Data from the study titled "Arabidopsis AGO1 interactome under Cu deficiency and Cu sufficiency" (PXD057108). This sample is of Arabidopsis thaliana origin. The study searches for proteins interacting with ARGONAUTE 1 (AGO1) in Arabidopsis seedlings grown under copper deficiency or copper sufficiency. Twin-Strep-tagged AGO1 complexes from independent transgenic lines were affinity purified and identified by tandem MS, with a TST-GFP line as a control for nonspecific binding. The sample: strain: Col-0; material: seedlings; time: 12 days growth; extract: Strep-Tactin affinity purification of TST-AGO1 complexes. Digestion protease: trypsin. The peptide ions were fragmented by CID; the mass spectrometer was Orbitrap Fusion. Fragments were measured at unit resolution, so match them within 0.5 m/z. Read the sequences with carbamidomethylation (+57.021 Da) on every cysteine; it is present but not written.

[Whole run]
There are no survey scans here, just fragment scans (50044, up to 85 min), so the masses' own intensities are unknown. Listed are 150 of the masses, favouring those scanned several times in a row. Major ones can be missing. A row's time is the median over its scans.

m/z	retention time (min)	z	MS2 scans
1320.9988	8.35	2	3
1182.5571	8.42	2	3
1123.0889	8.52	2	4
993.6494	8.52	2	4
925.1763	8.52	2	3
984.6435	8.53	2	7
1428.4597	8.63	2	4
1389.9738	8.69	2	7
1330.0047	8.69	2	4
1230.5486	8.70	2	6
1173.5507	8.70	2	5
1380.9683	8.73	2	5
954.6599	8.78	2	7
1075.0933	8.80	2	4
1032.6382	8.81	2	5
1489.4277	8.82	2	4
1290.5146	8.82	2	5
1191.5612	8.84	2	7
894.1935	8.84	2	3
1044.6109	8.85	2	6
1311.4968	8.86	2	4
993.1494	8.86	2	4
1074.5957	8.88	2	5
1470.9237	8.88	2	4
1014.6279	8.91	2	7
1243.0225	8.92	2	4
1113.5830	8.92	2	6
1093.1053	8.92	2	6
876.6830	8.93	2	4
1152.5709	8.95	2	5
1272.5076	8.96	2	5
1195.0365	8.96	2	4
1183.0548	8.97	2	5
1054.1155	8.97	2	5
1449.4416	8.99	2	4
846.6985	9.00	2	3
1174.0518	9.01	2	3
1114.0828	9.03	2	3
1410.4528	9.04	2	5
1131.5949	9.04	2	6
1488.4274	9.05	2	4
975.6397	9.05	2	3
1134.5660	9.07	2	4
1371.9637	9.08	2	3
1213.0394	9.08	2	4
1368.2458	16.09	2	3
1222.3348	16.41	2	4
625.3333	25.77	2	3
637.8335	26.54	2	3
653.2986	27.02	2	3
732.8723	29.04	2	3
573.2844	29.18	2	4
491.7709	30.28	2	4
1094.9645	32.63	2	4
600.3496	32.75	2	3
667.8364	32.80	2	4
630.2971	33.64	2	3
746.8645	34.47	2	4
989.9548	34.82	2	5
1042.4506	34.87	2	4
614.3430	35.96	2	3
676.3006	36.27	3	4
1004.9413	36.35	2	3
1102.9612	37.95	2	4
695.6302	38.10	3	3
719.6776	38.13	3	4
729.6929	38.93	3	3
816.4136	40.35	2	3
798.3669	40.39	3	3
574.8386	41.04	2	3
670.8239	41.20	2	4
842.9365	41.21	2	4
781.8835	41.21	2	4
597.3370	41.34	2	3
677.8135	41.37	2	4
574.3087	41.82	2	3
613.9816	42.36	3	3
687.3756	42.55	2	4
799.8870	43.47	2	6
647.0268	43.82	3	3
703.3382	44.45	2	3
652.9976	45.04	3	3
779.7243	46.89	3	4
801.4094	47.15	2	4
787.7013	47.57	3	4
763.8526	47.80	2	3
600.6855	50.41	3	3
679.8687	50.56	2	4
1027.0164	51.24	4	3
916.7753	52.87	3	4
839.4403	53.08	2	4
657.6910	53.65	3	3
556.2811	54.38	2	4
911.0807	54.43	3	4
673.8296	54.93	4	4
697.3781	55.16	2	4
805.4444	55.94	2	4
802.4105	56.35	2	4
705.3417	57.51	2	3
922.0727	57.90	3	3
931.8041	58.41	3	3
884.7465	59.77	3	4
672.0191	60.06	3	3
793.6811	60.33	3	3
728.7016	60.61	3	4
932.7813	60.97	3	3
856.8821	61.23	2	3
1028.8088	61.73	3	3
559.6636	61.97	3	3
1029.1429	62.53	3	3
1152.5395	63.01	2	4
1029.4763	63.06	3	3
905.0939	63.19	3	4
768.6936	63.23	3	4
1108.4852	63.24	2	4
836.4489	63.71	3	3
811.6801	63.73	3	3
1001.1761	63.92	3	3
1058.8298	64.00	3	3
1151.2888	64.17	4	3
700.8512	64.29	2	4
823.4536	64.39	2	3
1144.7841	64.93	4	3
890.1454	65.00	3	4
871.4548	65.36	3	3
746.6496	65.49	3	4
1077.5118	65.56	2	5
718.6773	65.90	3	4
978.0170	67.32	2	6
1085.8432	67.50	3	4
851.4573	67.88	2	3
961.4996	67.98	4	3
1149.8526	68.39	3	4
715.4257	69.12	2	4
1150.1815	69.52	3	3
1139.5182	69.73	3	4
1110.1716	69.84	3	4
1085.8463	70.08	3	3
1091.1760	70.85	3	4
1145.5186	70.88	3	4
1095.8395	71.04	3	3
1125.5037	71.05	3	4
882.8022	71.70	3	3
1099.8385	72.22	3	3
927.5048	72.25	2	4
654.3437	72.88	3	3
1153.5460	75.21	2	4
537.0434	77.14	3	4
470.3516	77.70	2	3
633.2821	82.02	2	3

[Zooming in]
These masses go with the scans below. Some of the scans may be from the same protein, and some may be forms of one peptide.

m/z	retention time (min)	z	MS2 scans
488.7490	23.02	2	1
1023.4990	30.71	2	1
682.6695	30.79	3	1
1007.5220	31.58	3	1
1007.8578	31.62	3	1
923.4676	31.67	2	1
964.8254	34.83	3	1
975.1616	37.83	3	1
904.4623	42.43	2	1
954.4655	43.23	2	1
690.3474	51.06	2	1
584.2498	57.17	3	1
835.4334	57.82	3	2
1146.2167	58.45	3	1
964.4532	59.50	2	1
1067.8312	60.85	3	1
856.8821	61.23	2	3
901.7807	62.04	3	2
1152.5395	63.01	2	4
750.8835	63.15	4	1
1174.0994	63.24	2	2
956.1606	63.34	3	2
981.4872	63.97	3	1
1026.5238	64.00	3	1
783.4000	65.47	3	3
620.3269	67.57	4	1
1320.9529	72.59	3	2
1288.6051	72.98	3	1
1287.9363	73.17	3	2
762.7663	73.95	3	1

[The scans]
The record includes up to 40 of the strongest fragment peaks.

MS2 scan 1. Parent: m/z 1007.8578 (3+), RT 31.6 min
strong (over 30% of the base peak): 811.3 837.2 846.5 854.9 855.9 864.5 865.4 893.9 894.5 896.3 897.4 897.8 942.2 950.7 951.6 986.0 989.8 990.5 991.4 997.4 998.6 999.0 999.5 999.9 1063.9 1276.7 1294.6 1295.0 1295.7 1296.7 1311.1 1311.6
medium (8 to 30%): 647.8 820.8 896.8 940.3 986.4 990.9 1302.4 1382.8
Peptide call: KQQQQRPATTVAGASSSPAETPSVAAAPQR at M+1
Chance of being right: 55%
Annotation: 1294.6 = y13 | 894.5 = b7 | 896.3 = y9 | 997.4 = y10 | 1311.6 = b27^2 | 1063.9 = y23^2 | 820.8 = b16^2 | 647.8 = y13^2 | 1382.8 = y28^2

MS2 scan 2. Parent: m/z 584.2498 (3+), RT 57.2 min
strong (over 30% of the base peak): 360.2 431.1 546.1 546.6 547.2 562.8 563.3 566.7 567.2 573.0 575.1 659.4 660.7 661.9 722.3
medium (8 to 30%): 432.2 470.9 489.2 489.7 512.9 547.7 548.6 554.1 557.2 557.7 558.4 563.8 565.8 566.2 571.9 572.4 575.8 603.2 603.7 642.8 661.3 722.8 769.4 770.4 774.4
Peptide call: unknown

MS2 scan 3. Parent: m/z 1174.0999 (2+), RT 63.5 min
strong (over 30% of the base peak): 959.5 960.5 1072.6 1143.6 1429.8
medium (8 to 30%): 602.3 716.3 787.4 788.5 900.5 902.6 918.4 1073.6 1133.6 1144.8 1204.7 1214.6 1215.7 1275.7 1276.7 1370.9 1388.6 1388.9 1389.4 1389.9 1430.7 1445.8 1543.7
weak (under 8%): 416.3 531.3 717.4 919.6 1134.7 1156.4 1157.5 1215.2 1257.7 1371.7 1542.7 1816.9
Peptide call: VQLAETYLSQAALGDANADAIGR
Chance of being right: 99%
Annotation: 959.5 = y10 | 960.5 = y10 iso1 | 1143.6 = y12 | 1072.6 = y11 | 1429.8 = y15 | 787.4 = y8 or b7-H2O | 1430.7 = y15 iso1 | 1214.6 = y13 | 1073.6 = y11 iso1 | 1144.8 = y12 iso1 | 1275.7 = b12 | 902.6 = y9 | 1388.9 = b13 | 918.4 = b8 | 716.3 = y7 | 1543.7 = b15-NH3 | 1133.6 = b10 | 1204.7 = b11 | 900.5 = b8-H2O | 602.3 = y6 | 1370.9 = b13-H2O | 1276.7 = b12 iso1 | 1445.8 = b14 | 919.6 = b8 iso1 | 531.3 = y5 | 717.4 = y7 iso1 | 1816.9 = b18 | 416.3 = y4 | 1134.7 = b10 iso1 | 1257.7 = b12-H2O

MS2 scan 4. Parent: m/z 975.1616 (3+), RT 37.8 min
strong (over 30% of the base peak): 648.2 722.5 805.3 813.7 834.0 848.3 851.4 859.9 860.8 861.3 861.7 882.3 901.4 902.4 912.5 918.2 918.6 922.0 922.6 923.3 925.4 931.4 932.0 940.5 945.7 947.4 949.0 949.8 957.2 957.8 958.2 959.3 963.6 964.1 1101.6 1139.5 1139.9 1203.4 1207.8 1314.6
Peptide call: SATNHHGQIVQGNHQGGVSAALQQIQSR
Chance of being right: 60%
Annotation: 1101.6 = y10 | 834.0 = b16^2 | 1314.6 = y13 | 805.3 = b15^2 or y23^3 | 648.2 = b6

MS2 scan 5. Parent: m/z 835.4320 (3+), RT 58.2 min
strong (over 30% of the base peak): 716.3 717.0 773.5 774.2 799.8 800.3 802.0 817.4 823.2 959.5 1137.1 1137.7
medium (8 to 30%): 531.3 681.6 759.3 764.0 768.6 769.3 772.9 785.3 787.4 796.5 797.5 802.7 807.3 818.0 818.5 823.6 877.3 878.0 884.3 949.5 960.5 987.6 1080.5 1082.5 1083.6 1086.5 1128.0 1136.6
Peptide call: RVQ[Deamidated]LAETYLSQAALGDANADAIGR
Chance of being right: 40%
Alternatives: RVQLAETYLSQ[Deamidated]AALGDANADAIGR 35%; R[Deamidated]VQLAETYLSQAALGDANADAIGR 5%
Annotation (top candidate): 773.5 = b14^2 | 959.5 = y10 | 1137.1 = b22^2 | 717.0 = b13^2 | 716.3 = y7 | 802.0 = b15^2 | 960.5 = y10 iso1 | 531.3 = y5 | 681.6 = b12^2 | 787.4 = y8 | 987.6 = b19^2 | 1080.5 = b21^2

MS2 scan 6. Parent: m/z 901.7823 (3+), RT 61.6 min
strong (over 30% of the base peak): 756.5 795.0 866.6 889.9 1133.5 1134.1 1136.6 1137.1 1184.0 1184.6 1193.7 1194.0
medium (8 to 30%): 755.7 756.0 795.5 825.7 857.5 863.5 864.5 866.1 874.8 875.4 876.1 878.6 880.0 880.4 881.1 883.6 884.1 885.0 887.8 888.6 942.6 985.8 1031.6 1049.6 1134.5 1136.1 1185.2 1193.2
Peptide call: M[Oxidation]GINPIMMSAGELESGNAGEPAKLIR at M+1
Chance of being right: 25%
Alternatives: M[Oxidation]GINPIMMSAGELESGN[Deamidated]AGEPAKLIR 20%
Annotation (top candidate): 1136.6 = y22^2 | 1193.2 = y23^2 | 883.6 = y8 | 866.1 = b17-H2O^2

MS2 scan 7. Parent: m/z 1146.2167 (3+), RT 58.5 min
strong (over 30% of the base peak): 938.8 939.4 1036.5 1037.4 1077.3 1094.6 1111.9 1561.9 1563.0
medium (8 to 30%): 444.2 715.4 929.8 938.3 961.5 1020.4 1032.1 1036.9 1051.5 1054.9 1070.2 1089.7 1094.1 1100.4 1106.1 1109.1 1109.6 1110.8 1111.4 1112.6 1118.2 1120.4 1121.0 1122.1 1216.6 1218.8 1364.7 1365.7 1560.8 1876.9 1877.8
Peptide call: GTFYGKGAQQVNLPVPEGCTDPVAENFDPTAR at M+1
Chance of being right: 60%
Annotation: 938.8 = y17^2 | 1036.5 = y19^2 | 444.2 = y4 | 1560.8 = b15 | 1216.6 = y11 | 1365.7 = b26^2 | 1364.7 = b13 | 1110.8 = b21^2 | 1020.4 = y9 | 1109.6 = a11 | 1120.4 = b11-NH3

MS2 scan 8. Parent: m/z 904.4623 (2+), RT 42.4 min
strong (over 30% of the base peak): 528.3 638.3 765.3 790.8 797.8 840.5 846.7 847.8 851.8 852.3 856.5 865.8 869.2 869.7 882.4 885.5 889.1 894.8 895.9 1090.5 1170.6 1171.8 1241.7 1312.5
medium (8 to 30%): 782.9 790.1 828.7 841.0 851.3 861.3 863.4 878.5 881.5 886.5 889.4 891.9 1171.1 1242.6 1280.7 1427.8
Peptide call: TISGHAAPVMSIDFHPK
Chance of being right: 90%
Annotation: 1170.6 = y10 | 638.3 = b7 | 1241.7 = y11 | 1312.5 = y12 | 528.3 = y4 | 1242.6 = y11 iso1 | 1427.8 = b14 | 782.9 = b15^2 | 1280.7 = b13

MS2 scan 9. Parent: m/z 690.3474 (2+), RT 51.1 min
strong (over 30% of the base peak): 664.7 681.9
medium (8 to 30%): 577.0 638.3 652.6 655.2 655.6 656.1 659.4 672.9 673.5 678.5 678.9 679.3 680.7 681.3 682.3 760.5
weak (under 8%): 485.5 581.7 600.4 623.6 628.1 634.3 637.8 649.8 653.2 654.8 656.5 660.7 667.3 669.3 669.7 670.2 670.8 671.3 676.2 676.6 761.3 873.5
Peptide call: ATAKSTIEPCSSK
Chance of being right: 45%
Alternatives: ITEYLCDPLQK 25%
Annotation (top candidate): 673.5 = b7 | 681.3 = precursor-H2O^2 | 655.2 = y12^2 or b7-H2O

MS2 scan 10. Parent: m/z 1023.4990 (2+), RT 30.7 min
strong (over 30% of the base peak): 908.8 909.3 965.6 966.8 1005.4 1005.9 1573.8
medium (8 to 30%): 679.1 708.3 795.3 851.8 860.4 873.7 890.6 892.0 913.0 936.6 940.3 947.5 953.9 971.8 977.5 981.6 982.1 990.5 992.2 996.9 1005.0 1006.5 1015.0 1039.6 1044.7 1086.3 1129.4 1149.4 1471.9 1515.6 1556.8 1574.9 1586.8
Peptide call: TNEKHSEAAAAYIEAQQGK
Chance of being right: 90%
Annotation: 1573.8 = y15 | 1574.9 = y15 iso1 | 1586.8 = b15 | 936.6 = y8 | 1556.8 = y15-NH3 | 1039.6 = b10 | 851.8 = y16^2

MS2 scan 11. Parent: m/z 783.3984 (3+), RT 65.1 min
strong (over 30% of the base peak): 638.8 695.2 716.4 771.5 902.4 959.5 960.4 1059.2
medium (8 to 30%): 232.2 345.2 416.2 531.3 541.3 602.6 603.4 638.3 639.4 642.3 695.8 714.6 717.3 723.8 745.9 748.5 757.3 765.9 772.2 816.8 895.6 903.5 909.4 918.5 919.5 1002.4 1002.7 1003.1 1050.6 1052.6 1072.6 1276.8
Compared with scan 3, this peptide measures about 0.99 Da heavier. The peaks in common include that scan's b8, y4, y5, y7, y9, y10 and y11.
Peptide call: VQLAETYLSQ[Deamidated]AALGDANADAIGR
Chance of being right: 80%
Alternatives: VQ[Deamidated]LAETYLSQAALGDANADAIGR 10%
Annotation (top candidate): 959.5 = y10 | 695.2 = b13^2 | 638.8 = b12^2 | 1059.2 = b21^2 | 960.4 = y10 iso1 | 716.4 = y7 | 902.4 = y9 | 531.3 = y5 | 1276.8 = b12 | 918.5 = b8 | 909.4 = b18^2 | 345.2 = y3 | 919.5 = b8 iso1 | 1002.7 = b20^2 | 903.5 = y9 iso1 | 717.3 = y7 iso1 | 232.2 = y2 | 895.6 = y18-H2O^2 | 416.2 = y4 | 541.3 = b5 | 723.8 = b14^2 | 816.8 = b16^2 | 642.3 = b6 | 1072.6 = y11

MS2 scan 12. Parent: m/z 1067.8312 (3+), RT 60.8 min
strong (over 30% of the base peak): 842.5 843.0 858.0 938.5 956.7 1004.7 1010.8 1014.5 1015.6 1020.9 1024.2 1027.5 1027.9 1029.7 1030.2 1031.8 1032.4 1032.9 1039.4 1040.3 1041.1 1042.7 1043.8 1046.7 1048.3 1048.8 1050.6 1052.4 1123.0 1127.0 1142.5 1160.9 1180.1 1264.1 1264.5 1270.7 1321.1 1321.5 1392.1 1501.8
Peptide call: unknown

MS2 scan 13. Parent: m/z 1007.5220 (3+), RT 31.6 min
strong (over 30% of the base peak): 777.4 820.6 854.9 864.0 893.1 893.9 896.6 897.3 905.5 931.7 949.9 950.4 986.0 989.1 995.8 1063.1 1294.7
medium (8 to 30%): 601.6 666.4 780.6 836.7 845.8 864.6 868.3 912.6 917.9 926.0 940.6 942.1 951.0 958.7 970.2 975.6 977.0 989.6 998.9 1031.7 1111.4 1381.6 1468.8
Peptide call: KQQQQRPATTVAGASSSPAETPSVAAAPQR
Chance of being right: 60%
Annotation: 864.0 = b17^2 | 1294.7 = y13 | 896.6 = y9 | 1063.1 = b21^2 | 777.4 = b15^2 | 949.9 = b29^3 | 820.6 = b16^2 | 1468.8 = y15 | 912.6 = b18^2 | 1381.6 = y14

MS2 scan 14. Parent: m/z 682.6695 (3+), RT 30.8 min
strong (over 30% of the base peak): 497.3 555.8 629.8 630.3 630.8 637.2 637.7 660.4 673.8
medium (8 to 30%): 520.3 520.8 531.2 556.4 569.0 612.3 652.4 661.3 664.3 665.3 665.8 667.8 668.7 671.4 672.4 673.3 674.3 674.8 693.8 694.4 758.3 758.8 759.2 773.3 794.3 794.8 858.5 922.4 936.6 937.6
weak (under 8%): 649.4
Peptide call: TNEKHSEAAAAYIEAQQGK
Chance of being right: 90%
Annotation: 555.8 = b11^2 | 637.7 = b12^2 | 660.4 = y6 | 758.3 = b14^2 | 773.3 = y7 | 936.6 = y8 | 520.3 = b10^2 | 661.3 = y6 iso1 | 531.2 = y5 | 693.8 = b13^2 | 937.6 = y8 iso1 | 649.4 = y18^3

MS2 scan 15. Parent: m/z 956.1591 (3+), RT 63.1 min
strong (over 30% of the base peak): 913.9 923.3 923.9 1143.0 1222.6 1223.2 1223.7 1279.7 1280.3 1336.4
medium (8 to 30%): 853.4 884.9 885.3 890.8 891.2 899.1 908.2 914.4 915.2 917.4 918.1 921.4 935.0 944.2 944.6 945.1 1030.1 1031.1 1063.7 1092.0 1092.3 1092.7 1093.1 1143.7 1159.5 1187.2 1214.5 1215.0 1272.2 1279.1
Peptide call: VPIICTGNDFSTLYAPLIRDGRMEK
Chance of being right: 90%
Annotation: 1143.0 = y20^2 | 923.3 = y24^3 or b17-H2O^2 | 1222.6 = y21^2 | 1214.5 = y10 | 1279.1 = y22^2 | 1092.3 = y19^2 | 1063.7 = y18^2

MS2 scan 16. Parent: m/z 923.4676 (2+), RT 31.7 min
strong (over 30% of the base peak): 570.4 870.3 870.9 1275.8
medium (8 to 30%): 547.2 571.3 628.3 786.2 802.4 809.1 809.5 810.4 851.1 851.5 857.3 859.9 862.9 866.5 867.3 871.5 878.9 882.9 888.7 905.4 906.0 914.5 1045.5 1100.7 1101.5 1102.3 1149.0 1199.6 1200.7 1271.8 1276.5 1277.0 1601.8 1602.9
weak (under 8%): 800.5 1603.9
Peptide call: SGETSLAVGKTEDPTQPK at M+1
Chance of being right: 90%
Annotation: 1275.8 = b13 | 570.4 = y5 | 870.9 = y17-H2O^2 | 571.3 = y5 iso1 | 1100.7 = y10 | 1602.9 = b16 iso1 | 1199.6 = y11 | 802.4 = b9 | 1601.8 = b16 | 851.1 = y16^2 | 628.3 = b7-H2O

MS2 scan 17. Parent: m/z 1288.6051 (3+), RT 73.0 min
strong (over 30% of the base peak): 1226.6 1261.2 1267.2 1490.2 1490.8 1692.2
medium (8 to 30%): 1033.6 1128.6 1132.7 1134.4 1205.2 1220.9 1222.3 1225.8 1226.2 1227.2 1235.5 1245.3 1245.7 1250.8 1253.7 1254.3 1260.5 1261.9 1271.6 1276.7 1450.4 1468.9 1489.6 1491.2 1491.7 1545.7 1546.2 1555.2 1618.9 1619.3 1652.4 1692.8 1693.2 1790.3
Peptide call: EGPPVFEQPEMTYEKLM[Oxidation]EYGN[Deamidated]MLVMEQENVKR at M+1
Chance of being right: 50%
Alternatives: EGPPVFEQPEMTYEKLM[Oxidation]EYGNMLVMEQENVKR at M+2 20%; EGPPVFEQPEMTYEKLMEYGNM[Oxidation]LVMEQENVKR at M+2 10%
Annotation (top candidate): 1226.6 = y30^3 | 1261.2 = y20^2 | 1490.2 = y24^2 | 1692.2 = y27^2 | 1618.9 = y26^2 | 1790.3 = y29^2 | 1245.7 = y10 | 1033.6 = y8 | 1132.7 = y9

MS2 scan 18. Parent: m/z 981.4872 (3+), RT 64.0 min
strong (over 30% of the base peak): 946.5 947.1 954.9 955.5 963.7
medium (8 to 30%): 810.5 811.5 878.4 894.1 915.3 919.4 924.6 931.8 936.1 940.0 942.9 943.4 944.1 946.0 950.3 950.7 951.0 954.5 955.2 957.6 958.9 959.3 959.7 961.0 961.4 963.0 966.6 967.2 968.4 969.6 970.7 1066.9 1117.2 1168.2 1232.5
Peptide call: unknown

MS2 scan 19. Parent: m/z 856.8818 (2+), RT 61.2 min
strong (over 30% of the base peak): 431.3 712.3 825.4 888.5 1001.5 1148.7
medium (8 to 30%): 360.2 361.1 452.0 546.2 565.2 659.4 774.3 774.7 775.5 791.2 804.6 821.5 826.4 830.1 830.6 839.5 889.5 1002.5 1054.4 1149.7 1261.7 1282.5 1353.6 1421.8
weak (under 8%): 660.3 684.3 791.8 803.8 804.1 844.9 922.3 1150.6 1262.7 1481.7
Peptide call: MCCLFINDLDAGAGR
Chance of being right: 99%
Annotation: 888.5 = y9 | 1001.5 = y10 | 1148.7 = y11 | 825.4 = b6 | 712.3 = b5 | 431.3 = y5 | 546.2 = y6 | 1149.7 = y11 iso1 | 1002.5 = y10 iso1 | 889.5 = y9 iso1 | 452.0 = b3 | 659.4 = y7 | 1421.8 = y13 | 1054.4 = b8 | 826.4 = b6 iso1 | 1261.7 = y12 | 774.3 = y8 | 1353.6 = b11 | 565.2 = b4 | 360.2 = y4 | 1282.5 = b10 | 1262.7 = y12 iso1 | 1481.7 = b13 | 684.3 = a5 | 660.3 = y7 iso1 | 791.8 = y14^2 | 922.3 = b7-NH3

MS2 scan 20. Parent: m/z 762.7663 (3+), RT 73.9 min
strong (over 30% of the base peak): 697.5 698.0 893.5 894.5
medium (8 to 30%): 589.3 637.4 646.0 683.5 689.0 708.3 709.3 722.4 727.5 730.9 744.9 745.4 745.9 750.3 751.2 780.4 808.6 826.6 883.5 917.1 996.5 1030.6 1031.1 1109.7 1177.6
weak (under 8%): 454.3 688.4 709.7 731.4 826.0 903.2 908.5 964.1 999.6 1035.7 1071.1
Peptide call: IINISSVVGLIGNIGQANYAAAK
Chance of being right: 90%
Annotation: 893.5 = y9 | 697.5 = b14^2 | 894.5 = y9 iso1 | 646.0 = y13^2 | 708.3 = y7 | 996.5 = b10 | 730.9 = y15^2 | 1030.6 = y21^2 | 1109.7 = b11 | 826.6 = b8 | 637.4 = y6 | 727.5 = b7 | 589.3 = y12^2 | 709.3 = y7 iso1 | 780.4 = y16^2 | 883.5 = b9 | 917.1 = y19^2 | 808.6 = b8-H2O | 1177.6 = y12 | 454.3 = b4 | 688.4 = b14-H2O^2 | 999.6 = b20^2 | 964.1 = b19^2

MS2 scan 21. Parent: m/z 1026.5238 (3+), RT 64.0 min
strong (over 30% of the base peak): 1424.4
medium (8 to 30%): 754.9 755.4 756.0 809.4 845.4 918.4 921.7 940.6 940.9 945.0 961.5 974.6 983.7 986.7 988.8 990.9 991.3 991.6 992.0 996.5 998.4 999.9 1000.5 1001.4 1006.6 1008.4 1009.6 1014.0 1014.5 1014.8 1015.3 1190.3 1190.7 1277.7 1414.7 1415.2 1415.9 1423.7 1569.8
Peptide call: EENARVPIICTGNDFSTLYAPLIRDGR
Chance of being right: 60%
Annotation: 1423.7 = b25^2 | 1569.8 = b14 | 983.7 = y26^3 | 754.9 = y13^2 | 809.4 = y7-NH3 | 1190.3 = y21^2 | 1000.5 = b18-H2O^2 | 1414.7 = b25-H2O^2

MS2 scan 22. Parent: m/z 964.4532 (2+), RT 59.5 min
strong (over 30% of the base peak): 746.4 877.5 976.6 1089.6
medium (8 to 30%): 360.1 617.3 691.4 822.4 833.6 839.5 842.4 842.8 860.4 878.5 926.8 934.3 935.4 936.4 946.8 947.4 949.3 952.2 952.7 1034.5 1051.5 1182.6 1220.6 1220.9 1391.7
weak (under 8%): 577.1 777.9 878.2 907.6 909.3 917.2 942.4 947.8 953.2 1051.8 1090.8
Peptide call: LMEYGNMLVMEQENVK
Chance of being right: 99%
Annotation: 877.5 = y7 | 976.6 = y8 | 1089.6 = y9 | 746.4 = y6 | 1391.7 = y12 | 935.4 = b8-NH3 | 1034.5 = b9-NH3 | 842.4 = y14^2 | 617.3 = y5 | 822.4 = b7-NH3 | 952.7 = b8 | 833.6 = y14-H2O^2 | 1220.9 = y10 | 936.4 = b8-NH3 iso1 | 691.4 = b6-NH3 | 1051.5 = b9 | 1182.6 = b10 | 860.4 = y7-NH3 | 360.1 = y3 | 839.5 = b7 | 1090.8 = y9 iso1 | 777.9 = y13^2

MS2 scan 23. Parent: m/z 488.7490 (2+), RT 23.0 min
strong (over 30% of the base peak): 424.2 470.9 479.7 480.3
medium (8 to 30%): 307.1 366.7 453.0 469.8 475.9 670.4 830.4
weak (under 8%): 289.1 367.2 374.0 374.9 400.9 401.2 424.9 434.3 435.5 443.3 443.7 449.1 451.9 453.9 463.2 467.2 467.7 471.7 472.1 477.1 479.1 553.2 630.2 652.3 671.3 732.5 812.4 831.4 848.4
Peptide call: EDRIGVCK
Chance of being right: 99%
Annotation: 479.7 = precursor-H2O^2 | 424.2 = y7^2 | 366.7 = y6^2 | 670.4 = b6 | 307.1 = y2 | 830.4 = b7 | 463.2 = y4 | 401.2 = b3 | 652.3 = b6-H2O | 671.3 = b6 iso1 | 289.1 = y2-H2O | 831.4 = b7 iso1 | 812.4 = b7-H2O | 553.2 = b5-H2O | 732.5 = y6

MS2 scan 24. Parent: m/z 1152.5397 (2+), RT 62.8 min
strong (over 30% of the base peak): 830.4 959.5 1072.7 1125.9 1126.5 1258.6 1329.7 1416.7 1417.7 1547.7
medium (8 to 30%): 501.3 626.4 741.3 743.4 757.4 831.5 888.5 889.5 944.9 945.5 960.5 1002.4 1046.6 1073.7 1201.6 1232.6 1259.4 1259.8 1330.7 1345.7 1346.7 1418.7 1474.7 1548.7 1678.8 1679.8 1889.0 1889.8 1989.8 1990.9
Peptide call: MGINPIMMSAGELESGNAGEPAK
Chance of being right: 99%
Annotation: 1416.7 = y15 | 1258.6 = y13 | 1417.7 = y15 iso1 | 830.4 = y9 | 1547.7 = y16 | 1072.7 = y11 | 1329.7 = y14 | 959.5 = y10 | 1548.7 = y16 iso1 | 1990.9 = b20 iso1 | 1678.8 = y17 | 1679.8 = y17 iso1 | 1889.8 = y19 iso1 | 1330.7 = y14 iso1 | 1889.0 = y19 | 1989.8 = b20 | 1259.4 = y13 iso1 | 1073.7 = y11 iso1 | 1474.7 = b14 | 831.5 = y9 iso1 | 960.5 = y10 iso1 | 1046.6 = b10 | 1345.7 = b13 | 501.3 = y5 | 944.9 = y19^2 | 1232.6 = b12 | 757.4 = b7 | 1002.4 = y20^2 | 888.5 = b8 | 626.4 = b6 | 1346.7 = b13 iso1 | 743.4 = y8 | 1201.6 = y12

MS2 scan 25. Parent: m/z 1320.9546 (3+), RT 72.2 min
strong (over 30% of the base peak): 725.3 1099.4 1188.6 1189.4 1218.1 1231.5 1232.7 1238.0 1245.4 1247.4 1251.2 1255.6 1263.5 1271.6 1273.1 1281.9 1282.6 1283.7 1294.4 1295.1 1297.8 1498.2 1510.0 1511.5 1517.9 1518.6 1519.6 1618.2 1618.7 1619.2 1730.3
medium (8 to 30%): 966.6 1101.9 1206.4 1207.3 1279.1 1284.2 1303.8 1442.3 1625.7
Peptide call: MGGTTQYTVNNQMVNATLMNIADNPTNVQLPGM[Oxidation]YNK at M+1
Chance of being right: 45%
Annotation: 725.3 = y6 | 1618.7 = b30^2 | 1218.1 = y22^2 | 1511.5 = y27^2 | 966.6 = y8

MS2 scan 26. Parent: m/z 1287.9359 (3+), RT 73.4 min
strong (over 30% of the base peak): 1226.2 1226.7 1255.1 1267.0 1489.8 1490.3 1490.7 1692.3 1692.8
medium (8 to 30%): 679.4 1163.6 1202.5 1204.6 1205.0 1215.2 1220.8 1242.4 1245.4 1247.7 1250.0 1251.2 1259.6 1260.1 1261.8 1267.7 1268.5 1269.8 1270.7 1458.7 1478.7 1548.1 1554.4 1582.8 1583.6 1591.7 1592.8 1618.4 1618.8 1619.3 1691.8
Peptide call: EGPPVFEQPEM[Oxidation]TYEKLMEYGNMLVMEQENVKR
Chance of being right: 20%
Alternatives: EGPPVFEQPEMTYEKLMEYGNMLVM[Oxidation]EQENVKR 20%; EGPPVFEQPEMTYEKLM[Oxidation]EYGNMLVMEQENVKR 15%; EGPPVFEQPEMTYEKLMEYGNM[Oxidation]LVMEQENVKR 5%
Annotation (top candidate): 1226.2 = y30^3 | 1490.7 = y12 | 1489.8 = y24^2 | 1618.4 = y26^2 | 1245.4 = y10 | 1691.8 = y27^2

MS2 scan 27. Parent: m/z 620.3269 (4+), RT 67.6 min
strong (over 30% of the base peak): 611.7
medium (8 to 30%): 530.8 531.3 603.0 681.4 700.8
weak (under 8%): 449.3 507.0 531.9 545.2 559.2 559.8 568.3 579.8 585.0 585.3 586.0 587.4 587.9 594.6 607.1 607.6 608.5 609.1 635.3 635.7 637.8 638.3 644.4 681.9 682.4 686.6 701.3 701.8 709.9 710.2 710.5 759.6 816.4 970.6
Peptide call: VPIICTGNDFSTLYAPLIRDGR
Chance of being right: 90%
Annotation: 530.8 = y9^2 | 603.0 = b11^2 | 700.8 = b13-H2O^2 | 681.4 = y12^2 | 644.4 = b12-H2O^2 | 587.4 = y10^2 | 637.8 = y11^2

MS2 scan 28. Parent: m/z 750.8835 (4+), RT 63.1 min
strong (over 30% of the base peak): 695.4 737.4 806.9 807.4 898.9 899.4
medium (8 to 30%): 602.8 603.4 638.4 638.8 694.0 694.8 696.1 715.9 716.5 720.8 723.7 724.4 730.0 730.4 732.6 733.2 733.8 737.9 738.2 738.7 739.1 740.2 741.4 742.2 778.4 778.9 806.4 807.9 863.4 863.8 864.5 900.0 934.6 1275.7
Peptide call: VQLAETYLSQAALGDANADAIGRGTFYGK
Chance of being right: 90%
Annotation: 806.9 = y16^2 | 695.4 = y21^3 | 898.9 = y18^2 | 863.4 = y17^2 | 723.7 = b14^2 | 778.4 = y15^2 | 934.6 = y19^2 | 720.8 = y14^2 | 1275.7 = b12

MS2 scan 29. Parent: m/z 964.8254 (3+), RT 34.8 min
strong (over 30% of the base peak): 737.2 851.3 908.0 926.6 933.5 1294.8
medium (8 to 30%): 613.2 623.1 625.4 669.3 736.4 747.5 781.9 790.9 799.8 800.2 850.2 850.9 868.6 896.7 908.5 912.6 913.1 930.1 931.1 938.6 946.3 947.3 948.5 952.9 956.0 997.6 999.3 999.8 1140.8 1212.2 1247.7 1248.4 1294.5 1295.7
Peptide call: QQQQRPATTVAGASSSPAETPSVAAAPQR
Chance of being right: 90%
Annotation: 1294.8 = y13 | 896.7 = y9 | 800.2 = b16^2 | 938.6 = b8 | 997.6 = y10 | 999.3 = b20^2 | 747.5 = b15-H2O^2 | 1140.8 = b23^2

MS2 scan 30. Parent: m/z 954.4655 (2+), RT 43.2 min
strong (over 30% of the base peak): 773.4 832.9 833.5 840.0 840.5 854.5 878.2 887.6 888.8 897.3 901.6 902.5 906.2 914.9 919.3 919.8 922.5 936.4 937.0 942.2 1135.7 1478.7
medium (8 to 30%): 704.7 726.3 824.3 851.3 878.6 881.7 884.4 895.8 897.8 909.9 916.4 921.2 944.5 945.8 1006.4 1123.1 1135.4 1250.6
Peptide call: LSTKEVDEQMMNIQNK
Chance of being right: 99%
Annotation: 902.5 = b8 | 1135.7 = y9 | 773.4 = b7 | 854.5 = y14^2 | 1478.7 = y12 | 1250.6 = y10 | 884.4 = b8-H2O | 1006.4 = y8 | 878.6 = y7

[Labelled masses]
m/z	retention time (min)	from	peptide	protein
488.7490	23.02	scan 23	EDRIGVCK	RCA
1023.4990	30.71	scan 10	TNEKHSEAAAAYIEAQQGK	LUH
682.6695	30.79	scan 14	TNEKHSEAAAAYIEAQQGK	LUH
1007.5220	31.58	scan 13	KQQQQRPATTVAGASSSPAETPSVAAAPQR (uncertain)	FH7, if the peptide is right
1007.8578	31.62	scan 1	KQQQQRPATTVAGASSSPAETPSVAAAPQR at M+1 (uncertain)	FH7, if the peptide is right
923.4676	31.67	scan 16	SGETSLAVGKTEDPTQPK at M+1	FH7
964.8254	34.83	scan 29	QQQQRPATTVAGASSSPAETPSVAAAPQR	FH7
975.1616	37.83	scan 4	SATNHHGQIVQGNHQGGVSAALQQIQSR (uncertain)	LUH, if the peptide is right
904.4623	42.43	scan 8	TISGHAAPVMSIDFHPK	LUH
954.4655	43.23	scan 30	LSTKEVDEQMMNIQNK	TUBB4
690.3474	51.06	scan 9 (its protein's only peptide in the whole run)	ATAKSTIEPCSSK (only a guess)	LYM3, if the peptide is right (rests on one peptide)
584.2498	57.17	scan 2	unassigned	-
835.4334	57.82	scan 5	RVQ[Deamidated]LAETYLSQAALGDANADAIGR (site uncertain)	RCA
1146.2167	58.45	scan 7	GTFYGKGAQQVNLPVPEGCTDPVAENFDPTAR at M+1 (uncertain)	RCA, if the peptide is right
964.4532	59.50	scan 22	LMEYGNMLVMEQENVK	RCA
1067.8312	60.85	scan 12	unassigned	-
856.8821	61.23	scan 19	MCCLFINDLDAGAGR	RCA
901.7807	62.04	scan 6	M[Oxidation]GINPIMMSAGELESGNAGEPAKLIR at M+1 (only a guess)	RCA, if the peptide is right
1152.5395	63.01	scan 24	MGINPIMMSAGELESGNAGEPAK	RCA
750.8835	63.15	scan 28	VQLAETYLSQAALGDANADAIGRGTFYGK	RCA
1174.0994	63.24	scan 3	VQLAETYLSQAALGDANADAIGR	RCA
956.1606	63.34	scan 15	VPIICTGNDFSTLYAPLIRDGRMEK	RCA
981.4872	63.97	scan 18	unassigned	-
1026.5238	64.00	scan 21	EENARVPIICTGNDFSTLYAPLIRDGR (uncertain)	RCA, if the peptide is right
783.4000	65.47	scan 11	VQLAETYLSQ[Deamidated]AALGDANADAIGR (site uncertain)	RCA
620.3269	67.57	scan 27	VPIICTGNDFSTLYAPLIRDGR	RCA
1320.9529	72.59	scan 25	MGGTTQYTVNNQMVNATLMNIADNPTNVQLPGM[Oxidation]YNK at M+1 (only a guess)	RCA, if the peptide is right
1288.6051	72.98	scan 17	EGPPVFEQPEMTYEKLM[Oxidation]EYGN[Deamidated]MLVMEQENVKR at M+1 (uncertain)	RCA, if the peptide is right
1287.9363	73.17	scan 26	EGPPVFEQPEM[Oxidation]TYEKLMEYGNMLVMEQENVKR (only a guess)	RCA, if the peptide is right
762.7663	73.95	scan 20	IINISSVVGLIGNIGQANYAAAK	At1g24360

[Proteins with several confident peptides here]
- Scans 3, 5, 11, 15, 19, 22, 23, 24, 27 and 28: 9 peptides of Ribulose bisphosphate carboxylase/oxygenase activase, chloroplastic (RCA, P10896). These scans cover residues 182-204, 222-236, 278-302, 310-317 and 393-438 of its 474 residues. Scans 6, 7, 17, 21, 25 and 26 may belong here too.
- Scans 8, 10 and 14: 2 peptides of Transcriptional corepressor LEUNIG_HOMOLOG (LUH, O48847). These scans cover residues 67-85 and 590-606 of its 787 residues. Scan 4 may belong here too.
- Scans 16 and 29: 2 peptides of Formin-like protein 7 (FH7, Q9XIE0). These scans cover residues 445-462 and 872-900 of its 929 residues. Scans 1 and 13 may belong here too.